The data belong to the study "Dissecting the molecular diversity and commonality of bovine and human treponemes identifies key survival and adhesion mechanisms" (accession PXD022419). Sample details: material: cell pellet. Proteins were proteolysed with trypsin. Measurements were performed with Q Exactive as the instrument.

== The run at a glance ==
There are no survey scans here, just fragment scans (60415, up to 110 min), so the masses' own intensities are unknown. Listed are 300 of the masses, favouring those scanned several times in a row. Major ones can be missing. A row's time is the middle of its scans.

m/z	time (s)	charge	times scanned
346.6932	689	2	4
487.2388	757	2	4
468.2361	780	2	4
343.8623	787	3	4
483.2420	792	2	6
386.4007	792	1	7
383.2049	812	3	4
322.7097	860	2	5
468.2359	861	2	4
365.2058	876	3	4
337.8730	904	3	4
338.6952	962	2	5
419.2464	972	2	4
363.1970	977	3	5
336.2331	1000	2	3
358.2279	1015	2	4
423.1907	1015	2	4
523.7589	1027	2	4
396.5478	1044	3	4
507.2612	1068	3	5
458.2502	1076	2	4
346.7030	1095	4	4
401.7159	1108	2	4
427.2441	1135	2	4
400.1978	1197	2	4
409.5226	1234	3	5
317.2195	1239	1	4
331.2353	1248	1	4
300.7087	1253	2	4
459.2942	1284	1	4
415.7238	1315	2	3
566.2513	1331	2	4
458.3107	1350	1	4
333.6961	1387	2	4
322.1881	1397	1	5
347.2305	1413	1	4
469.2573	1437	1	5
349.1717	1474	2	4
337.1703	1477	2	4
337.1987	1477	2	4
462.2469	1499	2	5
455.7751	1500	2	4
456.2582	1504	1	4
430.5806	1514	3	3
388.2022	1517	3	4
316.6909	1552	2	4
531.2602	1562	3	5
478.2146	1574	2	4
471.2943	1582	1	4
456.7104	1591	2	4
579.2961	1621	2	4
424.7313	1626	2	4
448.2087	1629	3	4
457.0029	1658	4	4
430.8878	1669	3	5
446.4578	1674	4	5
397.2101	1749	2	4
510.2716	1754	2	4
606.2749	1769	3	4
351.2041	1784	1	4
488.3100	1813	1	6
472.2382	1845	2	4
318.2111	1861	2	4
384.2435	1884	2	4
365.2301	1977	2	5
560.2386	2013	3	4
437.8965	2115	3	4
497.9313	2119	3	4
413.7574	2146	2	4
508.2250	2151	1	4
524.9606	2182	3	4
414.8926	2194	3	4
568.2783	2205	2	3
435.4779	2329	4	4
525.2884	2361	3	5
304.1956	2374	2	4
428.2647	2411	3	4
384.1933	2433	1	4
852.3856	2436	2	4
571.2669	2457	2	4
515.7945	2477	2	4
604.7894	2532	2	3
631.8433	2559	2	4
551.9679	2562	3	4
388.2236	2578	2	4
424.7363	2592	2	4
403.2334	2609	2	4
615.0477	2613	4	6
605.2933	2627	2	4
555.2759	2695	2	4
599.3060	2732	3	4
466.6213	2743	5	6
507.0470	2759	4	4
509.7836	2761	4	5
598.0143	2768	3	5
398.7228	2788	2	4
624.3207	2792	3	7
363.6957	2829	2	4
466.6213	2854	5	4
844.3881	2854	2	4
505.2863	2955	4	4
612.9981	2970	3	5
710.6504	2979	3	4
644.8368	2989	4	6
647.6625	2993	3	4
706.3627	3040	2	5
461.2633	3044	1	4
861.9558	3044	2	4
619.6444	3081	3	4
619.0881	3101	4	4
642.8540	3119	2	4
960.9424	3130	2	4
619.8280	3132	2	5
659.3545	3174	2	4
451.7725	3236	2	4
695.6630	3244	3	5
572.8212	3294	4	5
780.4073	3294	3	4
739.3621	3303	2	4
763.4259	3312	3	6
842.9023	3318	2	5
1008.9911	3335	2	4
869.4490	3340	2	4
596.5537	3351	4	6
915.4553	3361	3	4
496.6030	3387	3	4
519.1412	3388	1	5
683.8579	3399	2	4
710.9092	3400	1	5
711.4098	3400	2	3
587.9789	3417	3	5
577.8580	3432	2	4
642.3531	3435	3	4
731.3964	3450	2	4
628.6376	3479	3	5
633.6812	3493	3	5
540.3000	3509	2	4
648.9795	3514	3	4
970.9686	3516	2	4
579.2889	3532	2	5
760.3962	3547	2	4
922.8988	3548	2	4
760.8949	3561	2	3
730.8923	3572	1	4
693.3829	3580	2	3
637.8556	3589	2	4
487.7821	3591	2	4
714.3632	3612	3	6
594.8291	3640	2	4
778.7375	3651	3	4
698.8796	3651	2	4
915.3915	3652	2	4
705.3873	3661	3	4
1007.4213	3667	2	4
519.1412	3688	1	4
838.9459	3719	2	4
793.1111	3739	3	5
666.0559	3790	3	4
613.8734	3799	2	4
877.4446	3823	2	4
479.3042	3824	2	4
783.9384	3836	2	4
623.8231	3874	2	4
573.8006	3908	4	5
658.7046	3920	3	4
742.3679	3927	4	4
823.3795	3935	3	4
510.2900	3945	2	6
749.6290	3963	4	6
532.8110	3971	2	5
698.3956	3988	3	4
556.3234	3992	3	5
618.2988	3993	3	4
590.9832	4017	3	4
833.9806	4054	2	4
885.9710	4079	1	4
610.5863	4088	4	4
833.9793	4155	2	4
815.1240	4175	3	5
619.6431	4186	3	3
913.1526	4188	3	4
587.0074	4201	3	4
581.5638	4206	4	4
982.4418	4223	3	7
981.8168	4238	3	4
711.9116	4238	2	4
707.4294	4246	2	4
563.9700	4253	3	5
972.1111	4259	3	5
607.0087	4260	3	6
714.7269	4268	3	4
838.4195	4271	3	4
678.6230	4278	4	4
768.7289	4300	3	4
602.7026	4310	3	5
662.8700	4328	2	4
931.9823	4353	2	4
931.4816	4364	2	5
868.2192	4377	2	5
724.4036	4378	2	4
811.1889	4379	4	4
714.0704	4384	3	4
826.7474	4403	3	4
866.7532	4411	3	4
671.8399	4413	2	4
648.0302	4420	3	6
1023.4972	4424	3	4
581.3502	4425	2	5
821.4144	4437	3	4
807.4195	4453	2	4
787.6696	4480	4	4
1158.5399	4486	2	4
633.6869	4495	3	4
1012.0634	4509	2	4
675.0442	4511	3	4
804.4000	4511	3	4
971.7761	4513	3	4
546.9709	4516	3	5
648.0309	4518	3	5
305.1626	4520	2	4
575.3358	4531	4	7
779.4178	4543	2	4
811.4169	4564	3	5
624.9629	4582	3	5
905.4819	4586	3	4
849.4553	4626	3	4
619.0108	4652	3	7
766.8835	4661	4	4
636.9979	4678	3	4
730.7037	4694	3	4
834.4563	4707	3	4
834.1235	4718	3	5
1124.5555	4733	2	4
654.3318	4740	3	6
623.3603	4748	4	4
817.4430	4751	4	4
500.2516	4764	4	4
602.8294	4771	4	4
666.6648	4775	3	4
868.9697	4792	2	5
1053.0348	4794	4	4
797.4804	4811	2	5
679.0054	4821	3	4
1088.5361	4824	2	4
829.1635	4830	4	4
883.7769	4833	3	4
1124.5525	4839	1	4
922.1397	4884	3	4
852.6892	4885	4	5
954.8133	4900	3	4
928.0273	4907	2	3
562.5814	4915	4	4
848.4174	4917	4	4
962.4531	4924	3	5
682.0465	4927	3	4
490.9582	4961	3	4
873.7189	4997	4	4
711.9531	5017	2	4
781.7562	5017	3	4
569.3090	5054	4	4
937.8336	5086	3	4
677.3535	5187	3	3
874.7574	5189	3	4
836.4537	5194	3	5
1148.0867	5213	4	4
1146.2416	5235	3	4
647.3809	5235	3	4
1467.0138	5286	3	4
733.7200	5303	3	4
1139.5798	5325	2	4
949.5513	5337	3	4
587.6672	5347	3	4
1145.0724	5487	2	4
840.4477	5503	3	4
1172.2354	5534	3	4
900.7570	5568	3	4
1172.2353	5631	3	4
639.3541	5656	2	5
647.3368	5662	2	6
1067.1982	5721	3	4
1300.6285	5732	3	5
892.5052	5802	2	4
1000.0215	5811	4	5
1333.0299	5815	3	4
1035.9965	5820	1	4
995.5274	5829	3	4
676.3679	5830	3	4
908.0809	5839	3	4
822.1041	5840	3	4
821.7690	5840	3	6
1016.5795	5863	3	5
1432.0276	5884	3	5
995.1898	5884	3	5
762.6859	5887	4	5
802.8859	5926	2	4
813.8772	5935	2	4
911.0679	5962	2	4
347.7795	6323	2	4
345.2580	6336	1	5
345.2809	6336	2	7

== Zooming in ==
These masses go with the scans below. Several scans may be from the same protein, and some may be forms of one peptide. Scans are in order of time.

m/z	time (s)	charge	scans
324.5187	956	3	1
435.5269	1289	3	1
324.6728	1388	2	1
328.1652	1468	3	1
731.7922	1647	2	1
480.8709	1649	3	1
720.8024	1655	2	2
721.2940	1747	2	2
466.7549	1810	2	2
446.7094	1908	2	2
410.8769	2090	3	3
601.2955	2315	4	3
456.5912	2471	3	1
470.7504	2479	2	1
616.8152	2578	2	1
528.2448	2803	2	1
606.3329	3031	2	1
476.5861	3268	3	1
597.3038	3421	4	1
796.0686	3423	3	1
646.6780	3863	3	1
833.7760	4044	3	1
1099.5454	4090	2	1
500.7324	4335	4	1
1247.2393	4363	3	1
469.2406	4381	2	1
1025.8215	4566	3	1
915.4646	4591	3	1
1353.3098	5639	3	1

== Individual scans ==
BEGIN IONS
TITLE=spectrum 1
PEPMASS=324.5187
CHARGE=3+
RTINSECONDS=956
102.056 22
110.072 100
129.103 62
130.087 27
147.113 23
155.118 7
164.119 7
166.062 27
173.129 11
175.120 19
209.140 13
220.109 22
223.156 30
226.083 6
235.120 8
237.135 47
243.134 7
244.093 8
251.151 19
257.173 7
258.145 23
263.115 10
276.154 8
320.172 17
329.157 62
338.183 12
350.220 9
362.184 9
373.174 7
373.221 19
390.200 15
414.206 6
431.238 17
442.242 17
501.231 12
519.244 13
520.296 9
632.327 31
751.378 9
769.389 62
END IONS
Peak identities: 329.157 [b3+]; 175.120 [y1+]; 431.238 [y3+]; 442.242 [b4+]; 414.206 [y3-NH3+]
Proposed sequence: RGDIVQQR 0.90
From: TldD/PmbA family protein (FUT82_12645, A0A0B7GX77, Treponema phagedenis)
Apparently also in the isolation window: TVHIENEK (3+), giving 147.113 [y1+]; 276.154 [y2+]; 338.183 [b3+]; 390.200 [y3+]; 519.244 [y4+]; 632.327 [y5+]; 769.389 [y6+]

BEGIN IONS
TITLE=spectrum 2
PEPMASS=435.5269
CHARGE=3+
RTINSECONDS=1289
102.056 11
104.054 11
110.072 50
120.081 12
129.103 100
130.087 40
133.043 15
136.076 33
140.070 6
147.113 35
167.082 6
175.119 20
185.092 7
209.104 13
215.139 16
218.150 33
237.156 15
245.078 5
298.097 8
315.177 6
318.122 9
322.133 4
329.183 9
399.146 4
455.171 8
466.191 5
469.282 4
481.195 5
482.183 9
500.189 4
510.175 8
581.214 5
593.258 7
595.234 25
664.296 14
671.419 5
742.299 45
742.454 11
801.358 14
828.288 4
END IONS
Peak identities: 129.103 [y1-H2O+]; 110.072 [imm. H]; 130.087 [y1-NH3+]; 147.113 [y1+]; 218.150 [y2+]; 215.139 [a2+]; 133.043 [imm. C(cam)]; 664.296 [y6+]; 801.358 [y7+]; 104.054 [imm. M]; 102.056 [imm. E]; 329.183 [y3-H2O+]; 455.171 [HAMD internal]; 593.258 [y5+]; 481.195 [y8++]; 399.146 [TC(+57.02)H internal]
Proposed sequence: IETC(+57.02)HAMDEAK 0.98
From: CobW/P47K family protein (FUT82_05620, A0A0B7GWV0, Treponema phagedenis)

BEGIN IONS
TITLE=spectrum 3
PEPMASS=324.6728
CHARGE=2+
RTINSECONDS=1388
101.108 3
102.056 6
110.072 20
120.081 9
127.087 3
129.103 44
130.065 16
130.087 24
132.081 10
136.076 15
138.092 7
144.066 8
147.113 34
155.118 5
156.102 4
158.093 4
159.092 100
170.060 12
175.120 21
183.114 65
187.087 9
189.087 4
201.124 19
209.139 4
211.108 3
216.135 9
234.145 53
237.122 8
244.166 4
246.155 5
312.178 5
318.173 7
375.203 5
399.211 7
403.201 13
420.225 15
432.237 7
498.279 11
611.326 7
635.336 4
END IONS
Peak identities: nothing assigned
Proposed sequence: no reliable match

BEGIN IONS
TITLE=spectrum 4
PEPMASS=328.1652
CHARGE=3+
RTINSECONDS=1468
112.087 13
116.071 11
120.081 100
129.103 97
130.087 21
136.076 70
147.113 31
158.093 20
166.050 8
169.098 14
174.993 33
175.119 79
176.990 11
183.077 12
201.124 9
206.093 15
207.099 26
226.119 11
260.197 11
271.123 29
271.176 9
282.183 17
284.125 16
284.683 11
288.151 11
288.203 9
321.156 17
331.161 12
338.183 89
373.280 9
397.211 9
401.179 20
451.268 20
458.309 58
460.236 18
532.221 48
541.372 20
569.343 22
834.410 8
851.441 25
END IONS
Peak identities: 338.183 [y2+]; 175.119 [y1+]; 136.076 [imm. Y]; 532.221 [b4+]; 271.123 [b2-NH3+]; 851.441 [y6+]; 158.093 [y1-NH3+]; 401.179 [RED internal]; 451.268 [y3+]; 321.156 [y2-NH3+]; 112.087 [imm. R-NH3]; 288.151 [b2+]; 834.410 [y6-NH3+]
Proposed sequence: MREDLYR 0.99
From: TldD/PmbA family protein (FUT82_12645, A0A0B7GX77, Treponema phagedenis)

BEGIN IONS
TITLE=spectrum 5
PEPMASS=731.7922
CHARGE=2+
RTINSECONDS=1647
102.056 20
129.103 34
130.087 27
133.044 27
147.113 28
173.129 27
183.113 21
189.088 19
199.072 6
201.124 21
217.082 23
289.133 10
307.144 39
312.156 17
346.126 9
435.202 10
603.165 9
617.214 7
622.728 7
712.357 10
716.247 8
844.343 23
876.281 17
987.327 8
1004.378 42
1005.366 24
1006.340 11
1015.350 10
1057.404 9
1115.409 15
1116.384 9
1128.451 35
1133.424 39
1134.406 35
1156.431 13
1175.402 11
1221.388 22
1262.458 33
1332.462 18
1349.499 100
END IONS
Peak identities: nothing assigned
Proposed sequence: unidentified

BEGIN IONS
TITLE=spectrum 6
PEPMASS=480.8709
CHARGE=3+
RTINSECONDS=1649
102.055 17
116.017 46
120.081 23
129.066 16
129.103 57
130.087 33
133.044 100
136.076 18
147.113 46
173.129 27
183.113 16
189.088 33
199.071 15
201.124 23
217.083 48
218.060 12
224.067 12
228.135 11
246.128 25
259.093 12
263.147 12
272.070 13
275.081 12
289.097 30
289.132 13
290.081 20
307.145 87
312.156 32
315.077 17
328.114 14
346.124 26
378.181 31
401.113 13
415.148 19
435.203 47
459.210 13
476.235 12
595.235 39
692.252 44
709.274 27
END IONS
Peak identities: 133.044 [imm. C(cam)]; 307.145 [y2+]; 129.103 [y1-H2O+]; 217.083 [SE internal]; 435.203 [y4+]; 147.113 [y1+]; 692.252 [y6-NH3+]; 595.235 [y5+]; 189.088 [SE-CO internal]; 130.087 [y1-NH3+]; 312.156 [b3-H2O+]; 378.181 [y3+]; 289.097 [C(+57.02)GA internal]; 173.129 [a2+]; 709.274 [y6+]; 346.124 [SEE internal]; 201.124 [b2+]; 290.081 [EC(+57.02) internal]; 102.055 [imm. E]; 183.113 [b2-H2O+]; 129.066 [GA internal]; 199.071 [SE-H2O internal]; 328.114 [SEE-H2O internal]; 289.132 [y2-H2O+]; 272.070 [EC(+57.02)-H2O internal]; 459.210 [b4+]; 275.081 [NC(+57.02) internal]; 218.060 [C(+57.02)G internal]; 259.093 [EE internal]; 228.135 [IN internal]
Proposed sequence: ISEEC(+57.02)INC(+57.02)GAC(+57.02)K 0.99
From: 4Fe-4S dicluster domain-containing protein (FUT82_07615, A0A0B7GVS3, Treponema phagedenis)

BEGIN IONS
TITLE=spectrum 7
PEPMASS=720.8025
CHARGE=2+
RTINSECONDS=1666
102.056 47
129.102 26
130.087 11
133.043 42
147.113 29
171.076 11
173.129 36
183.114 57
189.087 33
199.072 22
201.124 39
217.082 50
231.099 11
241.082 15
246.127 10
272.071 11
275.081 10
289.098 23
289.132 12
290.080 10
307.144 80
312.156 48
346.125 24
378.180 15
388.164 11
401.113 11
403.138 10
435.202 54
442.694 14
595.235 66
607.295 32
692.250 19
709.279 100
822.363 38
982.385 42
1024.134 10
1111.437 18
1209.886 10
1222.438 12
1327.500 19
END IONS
The same neutral mass as scan 6, in a different charge state and at about the same time. Recurring here: that scan's b2+, y1+, y2+, y3+, y4+, y5+ and y6+.
Peak identities: 709.279 [y6+]; 307.144 [y2+]; 595.235 [y5+]; 183.114 [b2-H2O+]; 435.202 [y4+]; 217.082 [SE internal]; 312.156 [b3-H2O+]; 102.056 [imm. E]; 982.385 [y8+]; 133.043 [imm. C(cam)]; 201.124 [b2+]; 822.363 [y7+]; 173.129 [a2+]; 189.087 [SE-CO internal]; 147.113 [y1+]; 129.102 [y1-H2O+]; 346.125 [SEE internal]; 289.098 [C(+57.02)GA internal]; 199.072 [SE-H2O internal]; 1327.500 [y11+]; 692.250 [y6-NH3+]; 1111.437 [y9+]; 378.180 [y3+]; 289.132 [y2-H2O+]; 130.087 [y1-NH3+]; 388.164 [C(+57.02)IN internal]; 272.071 [EC(+57.02)-H2O internal]; 403.138 [NC(+57.02)GA internal]; 290.080 [EC(+57.02) internal]; 275.081 [NC(+57.02) internal]
Proposed sequence: ISEEC(+57.02)INC(+57.02)GAC(+57.02)K 0.99
From: 4Fe-4S dicluster domain-containing protein (FUT82_07615, A0A0B7GVS3, Treponema phagedenis)

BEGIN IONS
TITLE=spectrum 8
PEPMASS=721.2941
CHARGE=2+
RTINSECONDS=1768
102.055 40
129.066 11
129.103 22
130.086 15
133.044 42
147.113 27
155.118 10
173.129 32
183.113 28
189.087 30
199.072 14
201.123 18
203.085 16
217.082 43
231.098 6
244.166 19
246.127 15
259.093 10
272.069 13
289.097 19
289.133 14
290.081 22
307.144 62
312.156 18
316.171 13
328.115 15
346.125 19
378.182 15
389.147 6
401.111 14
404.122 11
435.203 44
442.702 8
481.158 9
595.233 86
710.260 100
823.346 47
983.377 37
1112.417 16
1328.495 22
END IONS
Against scan 6, this peptide measures about 0.98 Da heavier. The peaks in common include scan 6's b2+, y1+, y2+, y3+, y4+ and y5+. Moved by the same mass: scan 6's y6+ to 710.260.
Peak identities: 710.260 [y6+]; 595.233 [y5+]; 307.144 [y2+]; 823.346 [y7+]; 435.203 [y4+]; 217.082 [SE internal]; 133.044 [imm. C(cam)]; 102.055 [imm. E]; 983.377 [y8+]; 173.129 [a2+]; 189.087 [SE-CO internal]; 183.113 [b2-H2O+]; 147.113 [y1+]; 290.081 [EC(+57.02) internal]; 129.103 [y1-H2O+]; 1328.495 [y11+]; 289.097 [C(+57.02)GA internal]; 346.125 [SEE internal]; 312.156 [b3-H2O+]; 201.123 [b2+]; 1112.417 [y9+]; 130.086 [y1-NH3+]; 328.115 [SEE-H2O internal]; 378.182 [y3+]; 199.072 [SE-H2O internal]; 289.133 [y2-H2O+]; 272.069 [EC(+57.02)-H2O internal]; 129.066 [GA internal]; 404.122 [N(+0.98)C(+57.02)GA internal]; 259.093 [EE internal]; 389.147 [C(+57.02)IN(+0.98) internal]; 231.098 [EE-CO internal]
Proposed sequence: ISEEC(+57.02)IN(+0.98)C(+57.02)GAC(+57.02)K 0.99
From: 4Fe-4S dicluster domain-containing protein (FUT82_07615, A0A0B7GVS3, Treponema phagedenis)

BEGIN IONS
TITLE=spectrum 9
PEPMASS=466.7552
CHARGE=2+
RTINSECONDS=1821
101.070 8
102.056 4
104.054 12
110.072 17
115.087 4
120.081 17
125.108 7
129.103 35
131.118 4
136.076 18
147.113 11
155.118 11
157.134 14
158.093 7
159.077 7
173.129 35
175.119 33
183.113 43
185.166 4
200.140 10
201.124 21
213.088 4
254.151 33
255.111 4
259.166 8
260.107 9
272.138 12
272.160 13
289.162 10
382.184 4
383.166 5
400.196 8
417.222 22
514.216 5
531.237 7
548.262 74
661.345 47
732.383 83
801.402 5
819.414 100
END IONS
Peak identities: 819.414 [y7+]; 732.383 [y6+]; 548.262 [y4+]; 661.345 [y5+]; 183.113 [b2-H2O+]; 173.129 [a2+]; 175.119 [y1+]; 254.151 [b3-H2O+]; 417.222 [y3+]; 201.124 [b2+]; 272.160 [b3+]; 272.138 [y2-NH3+]; 104.054 [imm. M]; 289.162 [y2+]; 260.107 [MQ internal]; 101.070 [imm. Q]; 400.196 [y3-NH3+]; 531.237 [y4-NH3+]; 158.093 [y1-NH3+]; 159.077 [SA internal]; 801.402 [y7-H2O+]
Proposed sequence: LSALMQNR 0.99
From: CobW/P47K family protein (FUT82_05620, A0A0B7GWV0, Treponema phagedenis)

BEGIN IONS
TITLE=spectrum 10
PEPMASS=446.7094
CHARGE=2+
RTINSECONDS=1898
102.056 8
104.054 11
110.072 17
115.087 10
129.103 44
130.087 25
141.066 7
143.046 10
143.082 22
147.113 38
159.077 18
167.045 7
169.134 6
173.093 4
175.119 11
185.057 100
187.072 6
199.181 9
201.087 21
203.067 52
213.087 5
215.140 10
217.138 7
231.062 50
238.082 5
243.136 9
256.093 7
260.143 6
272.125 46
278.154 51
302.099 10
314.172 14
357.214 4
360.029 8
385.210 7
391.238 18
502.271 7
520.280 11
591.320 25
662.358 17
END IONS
Peak identities: 129.103 [y1-H2O+]; 147.113 [y1+]; 130.087 [y1-NH3+]; 159.077 [a2+]; 391.238 [y3+]; 520.280 [y4+]; 104.054 [imm. M]; 102.056 [imm. E]; 502.271 [y4-H2O+]; 187.072 [b2+]
Proposed sequence: ADADEMIK 0.90; ADDAEMIK 0.05
From: Large ribosomal subunit protein bL12 (rplL, A0A1I3L4A4, Treponema bryantii)

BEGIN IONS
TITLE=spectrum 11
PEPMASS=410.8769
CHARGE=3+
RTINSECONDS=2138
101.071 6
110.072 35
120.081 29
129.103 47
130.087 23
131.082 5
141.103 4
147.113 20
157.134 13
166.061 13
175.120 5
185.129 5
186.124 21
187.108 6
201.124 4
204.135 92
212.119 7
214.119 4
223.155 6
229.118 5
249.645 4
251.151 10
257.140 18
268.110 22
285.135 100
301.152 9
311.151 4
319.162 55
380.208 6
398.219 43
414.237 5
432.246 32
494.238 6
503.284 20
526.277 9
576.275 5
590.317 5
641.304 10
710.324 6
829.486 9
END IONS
Peak identities: 285.135 [b2+]; 204.135 [y2+]; 319.162 [y3+]; 129.103 [y1-H2O+]; 398.219 [b3+]; 110.072 [imm. H]; 432.246 [y4+]; 120.081 [imm. F]; 130.087 [y1-NH3+]; 186.124 [y2-H2O+]; 503.284 [y5+]; 147.113 [y1+]; 257.140 [a2+]; 157.134 [AL-CO internal]; 251.151 [HL internal]; 641.304 [b5+]; 301.152 [y3-H2O+]; 526.277 [b4+]; 187.108 [y2-NH3+]; 710.324 [b6-H2O+]; 223.155 [HL-CO internal]; 494.238 [HLQD internal]; 380.208 [b3-H2O+]; 101.071 [imm. Q]; 185.129 [AL internal]; 414.237 [y4-H2O+]; 229.118 [LD internal]; 590.317 [y6+]; 201.124 [LD-CO internal]
Proposed sequence: FHLQDSALDGK 0.99
From: Sodium/glutamate symporter (FUT82_03400, A0AAE6ISL3, Treponema phagedenis)

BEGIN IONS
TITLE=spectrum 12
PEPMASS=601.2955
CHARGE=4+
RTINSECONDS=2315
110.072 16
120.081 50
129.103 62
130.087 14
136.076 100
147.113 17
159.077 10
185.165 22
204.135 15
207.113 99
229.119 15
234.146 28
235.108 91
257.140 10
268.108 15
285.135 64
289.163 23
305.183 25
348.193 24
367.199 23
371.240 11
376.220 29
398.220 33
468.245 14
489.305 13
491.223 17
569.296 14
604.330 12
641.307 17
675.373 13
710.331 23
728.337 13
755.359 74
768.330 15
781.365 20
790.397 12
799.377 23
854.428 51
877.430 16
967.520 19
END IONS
Against scan 11, the neutral mass is about 1171.54 Da heavier. Shared peaks include that scan's b2+, b3+, b5+ and y1+.
Peak identities: 285.135 [b2+]; 129.103 [y1-H2O+]; 120.081 [imm. F]; 398.220 [b3+]; 376.220 [y4+]; 234.146 [y2+]; 305.183 [y3+]; 710.331 [b6-H2O+]; 799.377 [b7+]; 781.365 [b7-H2O+]; 147.113 [y1+]; 641.307 [b5+]; 110.072 [imm. H]; 877.430 [y9+]; 130.087 [y1-NH3+]; 675.373 [y7+]; 489.305 [y5+]; 728.337 [b6+]; 790.397 [y8+]; 604.330 [y6+]; 257.140 [a2+]
Proposed sequence: FHLQDSALDGKQNASDADIAASK 0.99
From: Sodium/glutamate symporter (FUT82_03400, A0AAE6ISL3, Treponema phagedenis)
Apparently also in the isolation window: AYLVGETTYGK (2+), giving 204.135 [y2+]; 235.108 [b2+]; 348.193 [b3+]; 367.199 [y3+]; 468.245 [y4+]; 569.296 [y5+]; 755.359 [y7+]; 854.428 [y8+]

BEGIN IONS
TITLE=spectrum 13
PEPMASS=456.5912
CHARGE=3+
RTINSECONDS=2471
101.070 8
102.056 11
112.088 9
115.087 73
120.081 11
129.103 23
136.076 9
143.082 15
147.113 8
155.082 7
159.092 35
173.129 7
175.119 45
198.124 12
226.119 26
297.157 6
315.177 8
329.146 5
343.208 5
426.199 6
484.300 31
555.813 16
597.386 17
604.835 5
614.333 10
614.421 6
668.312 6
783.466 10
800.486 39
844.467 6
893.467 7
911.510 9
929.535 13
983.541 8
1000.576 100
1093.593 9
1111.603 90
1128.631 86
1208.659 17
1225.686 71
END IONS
Peak identities: 1000.576 [y8+]; 1111.603 [y9-NH3+]; 1128.631 [y9+]; 115.087 [a2+]; 1225.686 [y10+]; 175.119 [y1+]; 800.486 [y6+]; 159.092 [imm. W]; 484.300 [y4-NH3+]; 226.119 [PQ internal]; 1208.659 [y10-NH3+]; 597.386 [y5-NH3+]; 555.813 [y9-H2O++]; 143.082 [b2+]; 929.535 [y7+]; 198.124 [PQ-CO internal]; 102.056 [imm. E]; 783.466 [y6-NH3+]; 112.088 [imm. R-NH3]; 101.070 [imm. Q]; 983.541 [y8-NH3+]; 297.157 [APQ internal]; 426.199 [PQAE internal]; 329.146 [QAE internal]; 604.835 [y10-NH3++]
Proposed sequence: AAPQAEWIGLRR 0.99
From: TldD/PmbA family protein (FUT82_12645, A0A0B7GX77, Treponema phagedenis)

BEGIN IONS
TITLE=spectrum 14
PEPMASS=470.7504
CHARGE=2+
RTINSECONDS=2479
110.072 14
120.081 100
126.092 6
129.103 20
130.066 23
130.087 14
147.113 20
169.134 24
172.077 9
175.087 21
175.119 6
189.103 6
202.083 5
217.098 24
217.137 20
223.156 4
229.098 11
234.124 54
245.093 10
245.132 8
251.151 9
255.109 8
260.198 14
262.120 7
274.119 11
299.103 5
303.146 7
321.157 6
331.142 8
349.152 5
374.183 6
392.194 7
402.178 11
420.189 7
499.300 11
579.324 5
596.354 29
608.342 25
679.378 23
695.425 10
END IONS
Peak identities: 120.081 [imm. F]; 234.124 [a2+]; 608.342 [y6+]; 679.378 [y7+]; 129.103 [y1-H2O+]; 147.113 [y1+]; 260.198 [y2+]; 130.087 [y1-NH3+]; 245.093 [b2-NH3+]; 262.120 [b2+]; 349.152 [GGSF internal]; 202.083 [GGS internal]
Proposed sequence: NFAGGSFIK 0.99
From: TldD/PmbA family protein (FUT82_12645, A0A0B7GX77, Treponema phagedenis)

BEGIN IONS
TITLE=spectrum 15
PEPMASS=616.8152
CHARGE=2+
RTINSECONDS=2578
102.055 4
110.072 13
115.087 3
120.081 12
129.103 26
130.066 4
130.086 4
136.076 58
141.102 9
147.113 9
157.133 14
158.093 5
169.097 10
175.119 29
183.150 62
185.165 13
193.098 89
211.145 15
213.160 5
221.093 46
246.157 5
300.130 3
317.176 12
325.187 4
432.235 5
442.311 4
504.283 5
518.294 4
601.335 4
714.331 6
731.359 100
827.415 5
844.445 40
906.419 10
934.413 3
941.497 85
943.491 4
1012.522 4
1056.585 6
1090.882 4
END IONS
Peak identities: 731.359 [y6+]; 193.098 [a2+]; 941.497 [y8+]; 183.150 [PI-CO internal]; 136.076 [imm. Y]; 221.093 [b2+]; 844.445 [y7+]; 175.119 [y1+]; 211.145 [PI internal]; 169.097 [AP internal]; 141.102 [AP-CO internal]; 714.331 [y6-NH3+]; 246.157 [y2+]; 432.235 [y3+]; 158.093 [y1-NH3+]; 827.415 [y7-NH3+]; 325.187 [PIN internal]; 300.130 [NGQ internal]
Proposed sequence: GYAPINGQWAR 0.99
From: CobW/P47K family protein (FUT82_05620, A0A0B7GWV0, Treponema phagedenis)

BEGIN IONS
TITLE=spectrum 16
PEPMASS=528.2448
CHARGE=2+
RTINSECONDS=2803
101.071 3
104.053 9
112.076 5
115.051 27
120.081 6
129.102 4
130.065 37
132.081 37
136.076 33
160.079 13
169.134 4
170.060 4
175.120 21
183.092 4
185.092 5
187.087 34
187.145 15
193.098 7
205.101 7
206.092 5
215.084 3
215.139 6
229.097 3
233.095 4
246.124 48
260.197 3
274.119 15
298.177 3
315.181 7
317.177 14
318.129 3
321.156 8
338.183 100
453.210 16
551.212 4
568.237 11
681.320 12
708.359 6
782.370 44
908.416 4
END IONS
Peak identities: 338.183 [y2+]; 246.124 [a2+]; 782.370 [y6+]; 136.076 [imm. Y]; 175.120 [y1+]; 453.210 [y3+]; 274.119 [b2+]; 187.145 [TI-CO internal]; 681.320 [y5+]; 568.237 [y4+]; 321.156 [y2-NH3+]; 215.139 [TI internal]; 551.212 [y4-NH3+]
Proposed sequence: SWTIDDYR 0.99
From: TldD/PmbA family protein (FUT82_12645, A0A0B7GX77, Treponema phagedenis)

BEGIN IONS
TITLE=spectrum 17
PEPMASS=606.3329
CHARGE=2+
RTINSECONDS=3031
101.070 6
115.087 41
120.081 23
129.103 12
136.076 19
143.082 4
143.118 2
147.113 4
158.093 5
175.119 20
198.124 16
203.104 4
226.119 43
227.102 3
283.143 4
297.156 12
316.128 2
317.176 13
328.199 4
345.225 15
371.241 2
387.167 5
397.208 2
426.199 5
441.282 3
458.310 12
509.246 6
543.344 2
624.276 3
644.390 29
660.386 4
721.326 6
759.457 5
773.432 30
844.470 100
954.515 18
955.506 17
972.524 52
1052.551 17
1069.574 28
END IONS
Relative to scan 13, this peptide measures about 156.10 Da lighter. Shared peaks include scan 13's b2+ and y1+. Moved by the same mass: scan 13's y6+ to 644.390 (y5+ here), y7+ to 773.432 (y6+ here), y8+ to 844.470 (y7+ here), y9+ to 972.524 (y8+ here), y10+ to 1069.574 (y9+ here).
Peak identities: 844.470 [y7+]; 972.524 [y8+]; 226.119 [PQ internal]; 115.087 [a2+]; 773.432 [y6+]; 644.390 [y5+]; 1069.574 [y9+]; 175.119 [y1+]; 954.515 [y8-H2O+]; 1052.551 [y9-NH3+]; 955.506 [y8-NH3+]; 198.124 [PQ-CO internal]; 345.225 [y3+]; 297.156 [APQ internal]; 458.310 [y4+]; 101.070 [imm. Q]; 158.093 [y1-NH3+]; 387.167 [AEW internal]; 426.199 [PQAE internal]; 328.199 [y3-NH3+]; 143.082 [b2+]; 441.282 [y4-NH3+]; 316.128 [EW internal]
Proposed sequence: AAPQAEWIGLR 0.99
From: TldD/PmbA family protein (FUT82_12645, A0A0B7GX77, Treponema phagedenis)

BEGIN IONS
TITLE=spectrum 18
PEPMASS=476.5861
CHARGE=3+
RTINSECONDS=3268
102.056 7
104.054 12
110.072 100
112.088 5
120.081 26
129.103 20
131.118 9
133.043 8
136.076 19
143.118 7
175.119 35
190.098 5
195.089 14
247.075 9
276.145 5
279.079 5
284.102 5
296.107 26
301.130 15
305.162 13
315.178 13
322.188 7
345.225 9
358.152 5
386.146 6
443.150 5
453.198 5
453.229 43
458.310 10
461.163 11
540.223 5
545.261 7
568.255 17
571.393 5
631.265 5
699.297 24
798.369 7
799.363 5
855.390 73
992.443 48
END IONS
Peak identities: 175.119 [y1+]; 458.310 [y4+]; 345.225 [y3+]; 102.056 [imm. E]; 112.088 [imm. R-NH3]; 571.393 [y5+]
Proposed sequence: TEEAAPEELIGLR 0.90
From: CobW/P47K family protein (FUT82_05620, A0A0B7GWV0, Treponema phagedenis)
Apparently also in the isolation window: IC(+57.02)YHGVMDMFR (3+), giving 322.188 [y2+]; 453.229 [y3+]; 568.255 [y4+]; 631.265 [b5+]; 699.297 [y5+]; 798.369 [y6+]; 855.390 [y7+]; 992.443 [y8+]

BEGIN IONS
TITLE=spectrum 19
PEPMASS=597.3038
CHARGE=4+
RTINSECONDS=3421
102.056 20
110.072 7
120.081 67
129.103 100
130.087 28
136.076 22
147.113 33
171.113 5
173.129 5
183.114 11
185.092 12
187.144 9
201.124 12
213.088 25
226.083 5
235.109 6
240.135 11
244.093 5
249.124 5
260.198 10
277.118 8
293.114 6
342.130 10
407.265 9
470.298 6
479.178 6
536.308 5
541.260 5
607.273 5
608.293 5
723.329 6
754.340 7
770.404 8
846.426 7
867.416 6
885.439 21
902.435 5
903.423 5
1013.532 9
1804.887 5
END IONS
Peak identities: 129.103 [y1-H2O+]; 120.081 [imm. F]; 147.113 [y1+]; 130.087 [y1-NH3+]; 213.088 [PD internal]; 136.076 [imm. Y]; 885.439 [y7+]; 102.056 [imm. E]; 185.092 [PD-CO internal]; 201.124 [TV internal]; 183.114 [TV-H2O internal]; 260.198 [y2+]; 342.130 [PDE internal]; 407.265 [y3+]; 1013.532 [y8+]; 277.118 [EF internal]; 770.404 [y6+]; 235.109 [AY internal]; 867.416 [y7-H2O+]; 293.114 [YE internal]; 479.178 [DAYE internal]; 249.124 [EF-CO internal]; 536.308 [y4+]; 541.260 [PDEKA internal]; 226.083 [NE-H2O internal]; 902.435 [y15++]; 173.129 [TV-CO internal]; 244.093 [NE internal]
Proposed sequence: IPDEKANEFETVKDAYEFIK 0.90
From: Acyl carrier protein (acpP, A0A0B7GWF3, Treponema phagedenis)

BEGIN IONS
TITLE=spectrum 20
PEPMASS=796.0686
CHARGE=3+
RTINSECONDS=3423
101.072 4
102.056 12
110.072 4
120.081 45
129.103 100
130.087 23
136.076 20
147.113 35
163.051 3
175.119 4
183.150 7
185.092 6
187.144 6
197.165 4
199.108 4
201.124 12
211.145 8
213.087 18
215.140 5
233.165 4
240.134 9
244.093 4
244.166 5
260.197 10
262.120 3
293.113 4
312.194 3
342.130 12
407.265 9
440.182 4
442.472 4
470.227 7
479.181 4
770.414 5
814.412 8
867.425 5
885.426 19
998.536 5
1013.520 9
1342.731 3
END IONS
The same neutral mass as scan 19, in a different charge state and at about the same time. Recurring here: scan 19's y1+, y2+, y3+, y6+ and y8+.
Peak identities: 129.103 [y1-H2O+]; 120.081 [imm. F]; 147.113 [y1+]; 130.087 [y1-NH3+]; 136.076 [imm. Y]; 213.087 [PD internal]; 201.124 [TV internal]; 342.130 [PDE internal]; 102.056 [imm. E]; 260.197 [y2+]; 1013.520 [y8+]; 407.265 [y3+]; 211.145 [b2+]; 183.150 [a2+]; 470.227 [PDEK internal]; 185.092 [PD-CO internal]; 770.414 [y6+]; 867.425 [y7-H2O+]; 479.181 [DAYE internal]; 440.182 [YEF internal]; 293.113 [YE internal]; 244.093 [NE internal]
Proposed sequence: IPDEKANEFETVKDAYEFIK 0.90
From: Acyl carrier protein (acpP, A0A0B7GWF3, Treponema phagedenis)

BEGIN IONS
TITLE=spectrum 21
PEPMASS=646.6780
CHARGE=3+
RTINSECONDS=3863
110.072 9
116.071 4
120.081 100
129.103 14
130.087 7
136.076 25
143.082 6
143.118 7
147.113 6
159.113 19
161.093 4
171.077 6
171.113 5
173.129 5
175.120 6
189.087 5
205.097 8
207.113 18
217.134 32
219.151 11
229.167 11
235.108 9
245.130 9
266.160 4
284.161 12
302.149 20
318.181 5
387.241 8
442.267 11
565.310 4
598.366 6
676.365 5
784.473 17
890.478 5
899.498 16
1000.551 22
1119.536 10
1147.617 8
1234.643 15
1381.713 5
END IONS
Peak identities: 120.081 [imm. F]; 217.134 [PF-CO internal]; 1000.551 [y9+]; 302.149 [PFG internal]; 207.113 [FS-CO internal]; 784.473 [y7+]; 899.498 [y8+]; 1234.643 [y11+]; 129.103 [y1-H2O+]; 442.267 [y4+]; 245.130 [PF internal]; 235.108 [FS internal]; 1147.617 [y10+]; 205.097 [FG internal]; 143.118 [GI-CO internal]; 130.087 [y1-NH3+]; 598.366 [y5+]; 147.113 [y1+]; 143.082 [b2+]; 171.113 [GI internal]; 1381.713 [y12+]; 318.181 [FGI internal]; 565.310 [y10-H2O++]; 116.071 [y2-NH3++]
Proposed sequence: AAPFGIFSFTDSVRPPTK 0.99
From: TldD/PmbA family protein (FUT82_12645, A0A0B7GX77, Treponema phagedenis)

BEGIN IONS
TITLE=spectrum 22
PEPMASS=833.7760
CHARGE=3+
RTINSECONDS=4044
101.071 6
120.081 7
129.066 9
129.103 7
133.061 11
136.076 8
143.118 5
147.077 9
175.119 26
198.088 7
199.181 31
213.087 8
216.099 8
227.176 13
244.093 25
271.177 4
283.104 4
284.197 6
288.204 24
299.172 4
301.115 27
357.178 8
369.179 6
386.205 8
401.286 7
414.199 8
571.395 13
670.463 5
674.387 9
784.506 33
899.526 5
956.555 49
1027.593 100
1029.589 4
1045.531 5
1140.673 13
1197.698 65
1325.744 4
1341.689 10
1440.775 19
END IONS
Peak identities: 175.119 [y1+]; 288.204 [y2+]; 1341.689 [y12+]; 674.387 [y6+]; 386.205 [y3-NH3+]; 120.081 [imm. F]; 101.071 [imm. Q]; 1045.531 [b9+]; 271.177 [y2-NH3+]
Proposed sequence: KLIFDEGNQIPDLENVGITDIR 0.60
From: CobW/P47K family protein (FUT82_05620, A0A0B7GWV0, Treponema phagedenis), if the peptide is right

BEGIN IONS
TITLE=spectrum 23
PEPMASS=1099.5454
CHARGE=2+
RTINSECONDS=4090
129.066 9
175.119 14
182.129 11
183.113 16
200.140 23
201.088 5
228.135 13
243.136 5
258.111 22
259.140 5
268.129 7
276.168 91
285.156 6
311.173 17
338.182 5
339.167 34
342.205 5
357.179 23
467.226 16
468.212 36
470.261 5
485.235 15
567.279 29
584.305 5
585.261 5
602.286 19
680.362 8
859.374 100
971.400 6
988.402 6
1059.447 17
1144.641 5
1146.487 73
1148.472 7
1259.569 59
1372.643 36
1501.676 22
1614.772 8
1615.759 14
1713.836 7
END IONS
Peak identities: 859.374 [y7+]; 276.168 [y2+]; 1146.487 [y10+]; 1259.569 [y11+]; 1372.643 [y12+]; 468.212 [b5-NH3+]; 339.167 [b4-NH3+]; 567.279 [b6-NH3+]; 357.179 [VGAE internal]; 200.140 [a2+]; 1501.676 [y13+]; 602.286 [y5+]; 1059.447 [y9+]; 467.226 [b5-H2O+]; 485.235 [b5+]; 175.119 [y1+]; 228.135 [b2+]; 129.066 [GA internal]; 680.362 [b7-NH3+]; 1614.772 [y14+]; 1713.836 [y15+]; 268.129 [b3-NH3+]; 285.156 [b3+]; 971.400 [y8-NH3+]; 988.402 [y8+]; 201.088 [AE internal]; 584.305 [b6+]; 585.261 [y5-NH3+]; 243.136 [IE internal]; 259.140 [y2-NH3+]; 342.205 [EVI internal]; 338.182 [b4-H2O+]
Proposed sequence: QVGAEVIELLSAEPC(+57.02)PNDTR 0.99
From: TldD/PmbA family protein (FUT82_12645, A0A0B7GX77, Treponema phagedenis)

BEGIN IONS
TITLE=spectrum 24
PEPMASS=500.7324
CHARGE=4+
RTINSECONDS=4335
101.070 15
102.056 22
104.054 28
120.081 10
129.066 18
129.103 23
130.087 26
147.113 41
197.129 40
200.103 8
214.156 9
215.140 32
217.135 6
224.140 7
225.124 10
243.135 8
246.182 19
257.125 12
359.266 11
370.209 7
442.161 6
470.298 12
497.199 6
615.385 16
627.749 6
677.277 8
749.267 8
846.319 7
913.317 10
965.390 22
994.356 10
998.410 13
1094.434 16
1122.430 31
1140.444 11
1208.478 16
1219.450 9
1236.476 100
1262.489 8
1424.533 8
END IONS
Peak identities: nothing assigned
Proposed sequence: unassigned

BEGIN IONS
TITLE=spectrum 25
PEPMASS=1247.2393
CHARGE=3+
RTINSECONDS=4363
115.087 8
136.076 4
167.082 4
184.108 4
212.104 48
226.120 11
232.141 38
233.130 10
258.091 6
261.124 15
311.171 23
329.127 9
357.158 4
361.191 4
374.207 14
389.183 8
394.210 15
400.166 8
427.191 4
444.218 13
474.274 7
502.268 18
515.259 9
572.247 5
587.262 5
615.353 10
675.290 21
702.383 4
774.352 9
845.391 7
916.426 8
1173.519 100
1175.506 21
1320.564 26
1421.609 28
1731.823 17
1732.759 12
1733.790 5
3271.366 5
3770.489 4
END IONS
Peak identities: 1173.519 [y11+]; 212.104 [PN internal]; 232.141 [y2+]; 1421.609 [y13+]; 1320.564 [y12+]; 311.171 [VPN internal]; 675.290 [y6+]; 502.268 [b5+]; 1731.823 [y16+]; 261.124 [PY internal]; 374.207 [PYL internal]; 444.218 [y4+]; 226.120 [b3+]; 233.130 [PY-CO internal]; 615.353 [b6+]; 774.352 [y7+]; 515.259 [y5+]; 329.127 [PC(+57.02)A internal]; 389.183 [b4+]; 400.166 [PC(+57.02)AA internal]; 916.426 [y9+]; 845.391 [y8+]; 474.274 [a5+]; 258.091 [PC(+57.02) internal]; 587.262 [y11++]; 357.158 [PQM internal]; 427.191 [y4-NH3+]; 702.383 [b7+]; 184.108 [PN-CO internal]; 136.076 [imm. Y]; 361.191 [a4+]
Proposed sequence: GAPYLISPQMQYEC(+57.02)VGDVPNVTFPC(+57.02)AAVC(+57.02)APDGR 0.90
From: Beta-1,4-mannooligosaccharide phosphorylase (FUT82_11530, A0A0B7GW87, Treponema phagedenis)

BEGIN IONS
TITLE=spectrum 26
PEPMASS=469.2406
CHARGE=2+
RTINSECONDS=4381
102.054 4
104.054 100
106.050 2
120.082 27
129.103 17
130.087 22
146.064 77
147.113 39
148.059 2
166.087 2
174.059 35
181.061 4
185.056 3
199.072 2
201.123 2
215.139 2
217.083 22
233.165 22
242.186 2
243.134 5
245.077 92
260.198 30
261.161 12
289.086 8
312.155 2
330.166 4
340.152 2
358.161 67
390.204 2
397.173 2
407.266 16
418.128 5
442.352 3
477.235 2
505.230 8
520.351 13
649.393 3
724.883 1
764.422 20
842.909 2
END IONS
Peak identities: 104.054 [imm. M]; 245.077 [DE internal]; 146.064 [a1+]; 358.161 [DEL internal]; 147.113 [y1+]; 174.059 [b1+]; 260.198 [y2+]; 120.082 [imm. F]; 233.165 [LF-CO internal]; 130.087 [y1-NH3+]; 217.083 [DE-CO internal]; 764.422 [y6+]; 129.103 [y1-H2O+]; 407.266 [y3+]; 520.351 [y4+]; 261.161 [LF internal]; 505.230 [DELF internal]; 289.086 [b2+]; 243.134 [EL internal]; 418.128 [b3+]; 102.054 [imm. E]; 649.393 [y5+]; 340.152 [DEL-H2O internal]; 215.139 [EL-CO internal]; 242.186 [y2-H2O+]; 390.204 [ELF internal]
Proposed sequence: (+42.01)-MDELFIK 0.99
From: Acyl carrier protein (acpP, A0A0B7GWF3, Treponema phagedenis)

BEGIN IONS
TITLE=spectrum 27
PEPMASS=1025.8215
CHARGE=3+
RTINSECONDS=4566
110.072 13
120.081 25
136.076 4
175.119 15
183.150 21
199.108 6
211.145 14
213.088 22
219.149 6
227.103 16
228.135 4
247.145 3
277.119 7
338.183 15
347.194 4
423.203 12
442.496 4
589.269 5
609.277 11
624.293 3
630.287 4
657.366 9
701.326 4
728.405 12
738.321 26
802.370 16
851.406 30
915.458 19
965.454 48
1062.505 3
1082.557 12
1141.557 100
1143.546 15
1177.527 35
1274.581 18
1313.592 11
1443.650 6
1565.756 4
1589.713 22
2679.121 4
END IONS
Peak identities: 1141.557 [y9+]; 965.454 [b8+]; 1177.527 [b10+]; 851.406 [b7+]; 738.321 [b6+]; 120.081 [imm. F]; 213.088 [PD internal]; 1589.713 [y13+]; 183.150 [PI-CO internal]; 915.458 [y7+]; 1274.581 [b11+]; 802.370 [y6+]; 227.103 [PE internal]; 175.119 [y1+]; 338.183 [y2+]; 211.145 [PI internal]; 110.072 [imm. H]; 423.203 [b4+]; 1313.592 [y11+]; 609.277 [b5+]; 277.119 [FE internal]; 219.149 [VF-CO internal]; 199.108 [PE-CO internal]; 589.269 [b10++]; 136.076 [imm. Y]; 630.287 [y4+]; 228.135 [IN internal]; 701.326 [y5+]; 247.145 [VF internal]; 1062.505 [b9+]
Proposed sequence: DGIHWEINPDPIVFEGDPEITAYEYR 0.99
From: Beta-1,4-mannooligosaccharide phosphorylase (FUT82_11530, A0A0B7GW87, Treponema phagedenis)

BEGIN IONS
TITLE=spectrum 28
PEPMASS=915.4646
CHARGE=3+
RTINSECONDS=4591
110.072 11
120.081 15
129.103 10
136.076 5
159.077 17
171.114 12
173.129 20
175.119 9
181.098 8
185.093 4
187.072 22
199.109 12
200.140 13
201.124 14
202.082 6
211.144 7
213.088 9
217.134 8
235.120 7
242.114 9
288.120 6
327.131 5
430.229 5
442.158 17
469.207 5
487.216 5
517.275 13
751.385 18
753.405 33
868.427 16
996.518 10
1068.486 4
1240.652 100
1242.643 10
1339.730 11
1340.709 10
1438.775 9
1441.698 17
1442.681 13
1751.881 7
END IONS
Peak identities: 1240.652 [y11+]; 753.405 [y7+]; 187.072 [b2+]; 159.077 [a2+]; 868.427 [y8+]; 120.081 [imm. F]; 171.114 [AV internal]; 199.109 [TP internal]; 1339.730 [y12+]; 996.518 [y9+]; 175.119 [y1+]; 1438.775 [y13+]; 181.098 [TP-H2O internal]; 288.120 [b3+]; 202.082 [SN internal]; 487.216 [PTSNS internal]
Proposed sequence: DATPTSNSIFNSAVVPFKDGFAGVFR 0.90
From: Beta-1,4-mannooligosaccharide phosphorylase (FUT82_11530, A0A0B7GW87, Treponema phagedenis)
Apparently also in the isolation window: SLIPDNDPTVLFTTAGMHPLVPYLMGEPHPSGTR (4+), giving 201.124 [b2+]; 517.275 [y5+]; 751.385 [y7+]; 1068.486 [y10+]; 1441.698 [y13+]

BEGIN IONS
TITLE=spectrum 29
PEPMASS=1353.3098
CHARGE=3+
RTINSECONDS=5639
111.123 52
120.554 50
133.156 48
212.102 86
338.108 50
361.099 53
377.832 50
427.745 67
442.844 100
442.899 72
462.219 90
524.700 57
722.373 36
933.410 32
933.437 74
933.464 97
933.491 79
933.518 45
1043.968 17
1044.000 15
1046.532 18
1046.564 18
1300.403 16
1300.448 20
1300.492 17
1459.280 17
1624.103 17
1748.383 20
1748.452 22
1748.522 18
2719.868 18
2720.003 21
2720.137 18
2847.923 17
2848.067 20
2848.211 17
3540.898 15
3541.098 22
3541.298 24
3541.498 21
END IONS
Peak identities: nothing assigned
Proposed sequence: no confident match

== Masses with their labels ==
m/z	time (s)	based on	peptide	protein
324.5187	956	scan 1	RGDIVQQR	TldD/PmbA family protein (A0A0B7GX77)
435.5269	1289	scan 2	IETC(+57.02)HAMDEAK	CobW/P47K family protein (A0A0B7GWV0)
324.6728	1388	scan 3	unknown	-
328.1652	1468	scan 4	MREDLYR	TldD/PmbA family protein (A0A0B7GX77)
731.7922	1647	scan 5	unknown	-
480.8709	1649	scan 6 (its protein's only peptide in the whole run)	ISEEC(+57.02)INC(+57.02)GAC(+57.02)K	4Fe-4S dicluster domain-containing protein (A0A0B7GVS3) (rests on one peptide)
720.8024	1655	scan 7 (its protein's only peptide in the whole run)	ISEEC(+57.02)INC(+57.02)GAC(+57.02)K	4Fe-4S dicluster domain-containing protein (A0A0B7GVS3) (rests on one peptide)
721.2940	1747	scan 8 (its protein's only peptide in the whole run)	ISEEC(+57.02)IN(+0.98)C(+57.02)GAC(+57.02)K	4Fe-4S dicluster domain-containing protein (A0A0B7GVS3) (rests on one peptide)
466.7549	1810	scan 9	LSALMQNR	CobW/P47K family protein (A0A0B7GWV0)
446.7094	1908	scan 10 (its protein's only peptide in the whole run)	ADADEMIK	rplL (rests on one peptide)
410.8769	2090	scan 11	FHLQDSALDGK	Sodium/glutamate symporter (A0AAE6ISL3)
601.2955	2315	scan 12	FHLQDSALDGKQNASDADIAASK	Sodium/glutamate symporter (A0AAE6ISL3)
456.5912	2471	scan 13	AAPQAEWIGLRR	TldD/PmbA family protein (A0A0B7GX77)
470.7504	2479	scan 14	NFAGGSFIK	TldD/PmbA family protein (A0A0B7GX77)
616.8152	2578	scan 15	GYAPINGQWAR	CobW/P47K family protein (A0A0B7GWV0)
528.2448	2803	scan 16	SWTIDDYR	TldD/PmbA family protein (A0A0B7GX77)
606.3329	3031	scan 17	AAPQAEWIGLR	TldD/PmbA family protein (A0A0B7GX77)
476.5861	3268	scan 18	TEEAAPEELIGLR	CobW/P47K family protein (A0A0B7GWV0)
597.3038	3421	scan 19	IPDEKANEFETVKDAYEFIK	acpP
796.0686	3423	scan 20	IPDEKANEFETVKDAYEFIK	acpP
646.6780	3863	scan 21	AAPFGIFSFTDSVRPPTK	TldD/PmbA family protein (A0A0B7GX77)
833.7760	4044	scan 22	KLIFDEGNQIPDLENVGITDIR (uncertain)	CobW/P47K family protein (A0A0B7GWV0), if the peptide is right
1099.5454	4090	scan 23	QVGAEVIELLSAEPC(+57.02)PNDTR	TldD/PmbA family protein (A0A0B7GX77)
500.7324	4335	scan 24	unknown	-
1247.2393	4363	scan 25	GAPYLISPQMQYEC(+57.02)VGDVPNVTFPC(+57.02)AAVC(+57.02)APDGR	Beta-1,4-mannooligosaccharide phosphorylase (A0A0B7GW87)
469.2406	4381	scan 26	(+42.01)-MDELFIK	acpP
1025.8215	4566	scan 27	DGIHWEINPDPIVFEGDPEITAYEYR	Beta-1,4-mannooligosaccharide phosphorylase (A0A0B7GW87)
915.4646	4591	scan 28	DATPTSNSIFNSAVVPFKDGFAGVFR	Beta-1,4-mannooligosaccharide phosphorylase (A0A0B7GW87)
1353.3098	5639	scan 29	unknown	-

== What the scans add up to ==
- Scans 1, 4, 13, 14, 16, 17, 21 and 23: 8 peptides of TldD/PmbA family protein (FUT82_12645, A0A0B7GX77, Treponema phagedenis). These scans cover residues 1-7, 15-26, 89-106, 182-189, 217-236, 268-276 and 389-396 of its 481 residues.
- Scans 2, 9, 15 and 18: 4 peptides of CobW/P47K family protein (FUT82_05620, A0A0B7GWV0, Treponema phagedenis). These scans cover residues 150-162, 231-238, 247-257 and 267-277 of its 296 residues. Scan 22 may belong here too.
- Scans 11 and 12: 2 peptides of Sodium/glutamate symporter (FUT82_03400, A0AAE6ISL3, Treponema phagedenis). These scans cover residues 191-213 of its 407 residues.
- Scans 19, 20 and 26: 2 peptides of Acyl carrier protein (acpP, A0A0B7GWF3, Treponema phagedenis). These scans cover residues 1-7 and 55-74 of its 78 residues.
- Scans 25, 27 and 28: 3 peptides of Beta-1,4-mannooligosaccharide phosphorylase (FUT82_11530, A0A0B7GW87, Treponema phagedenis). These scans cover residues 37-62, 79-104 and 263-296 of its 330 residues.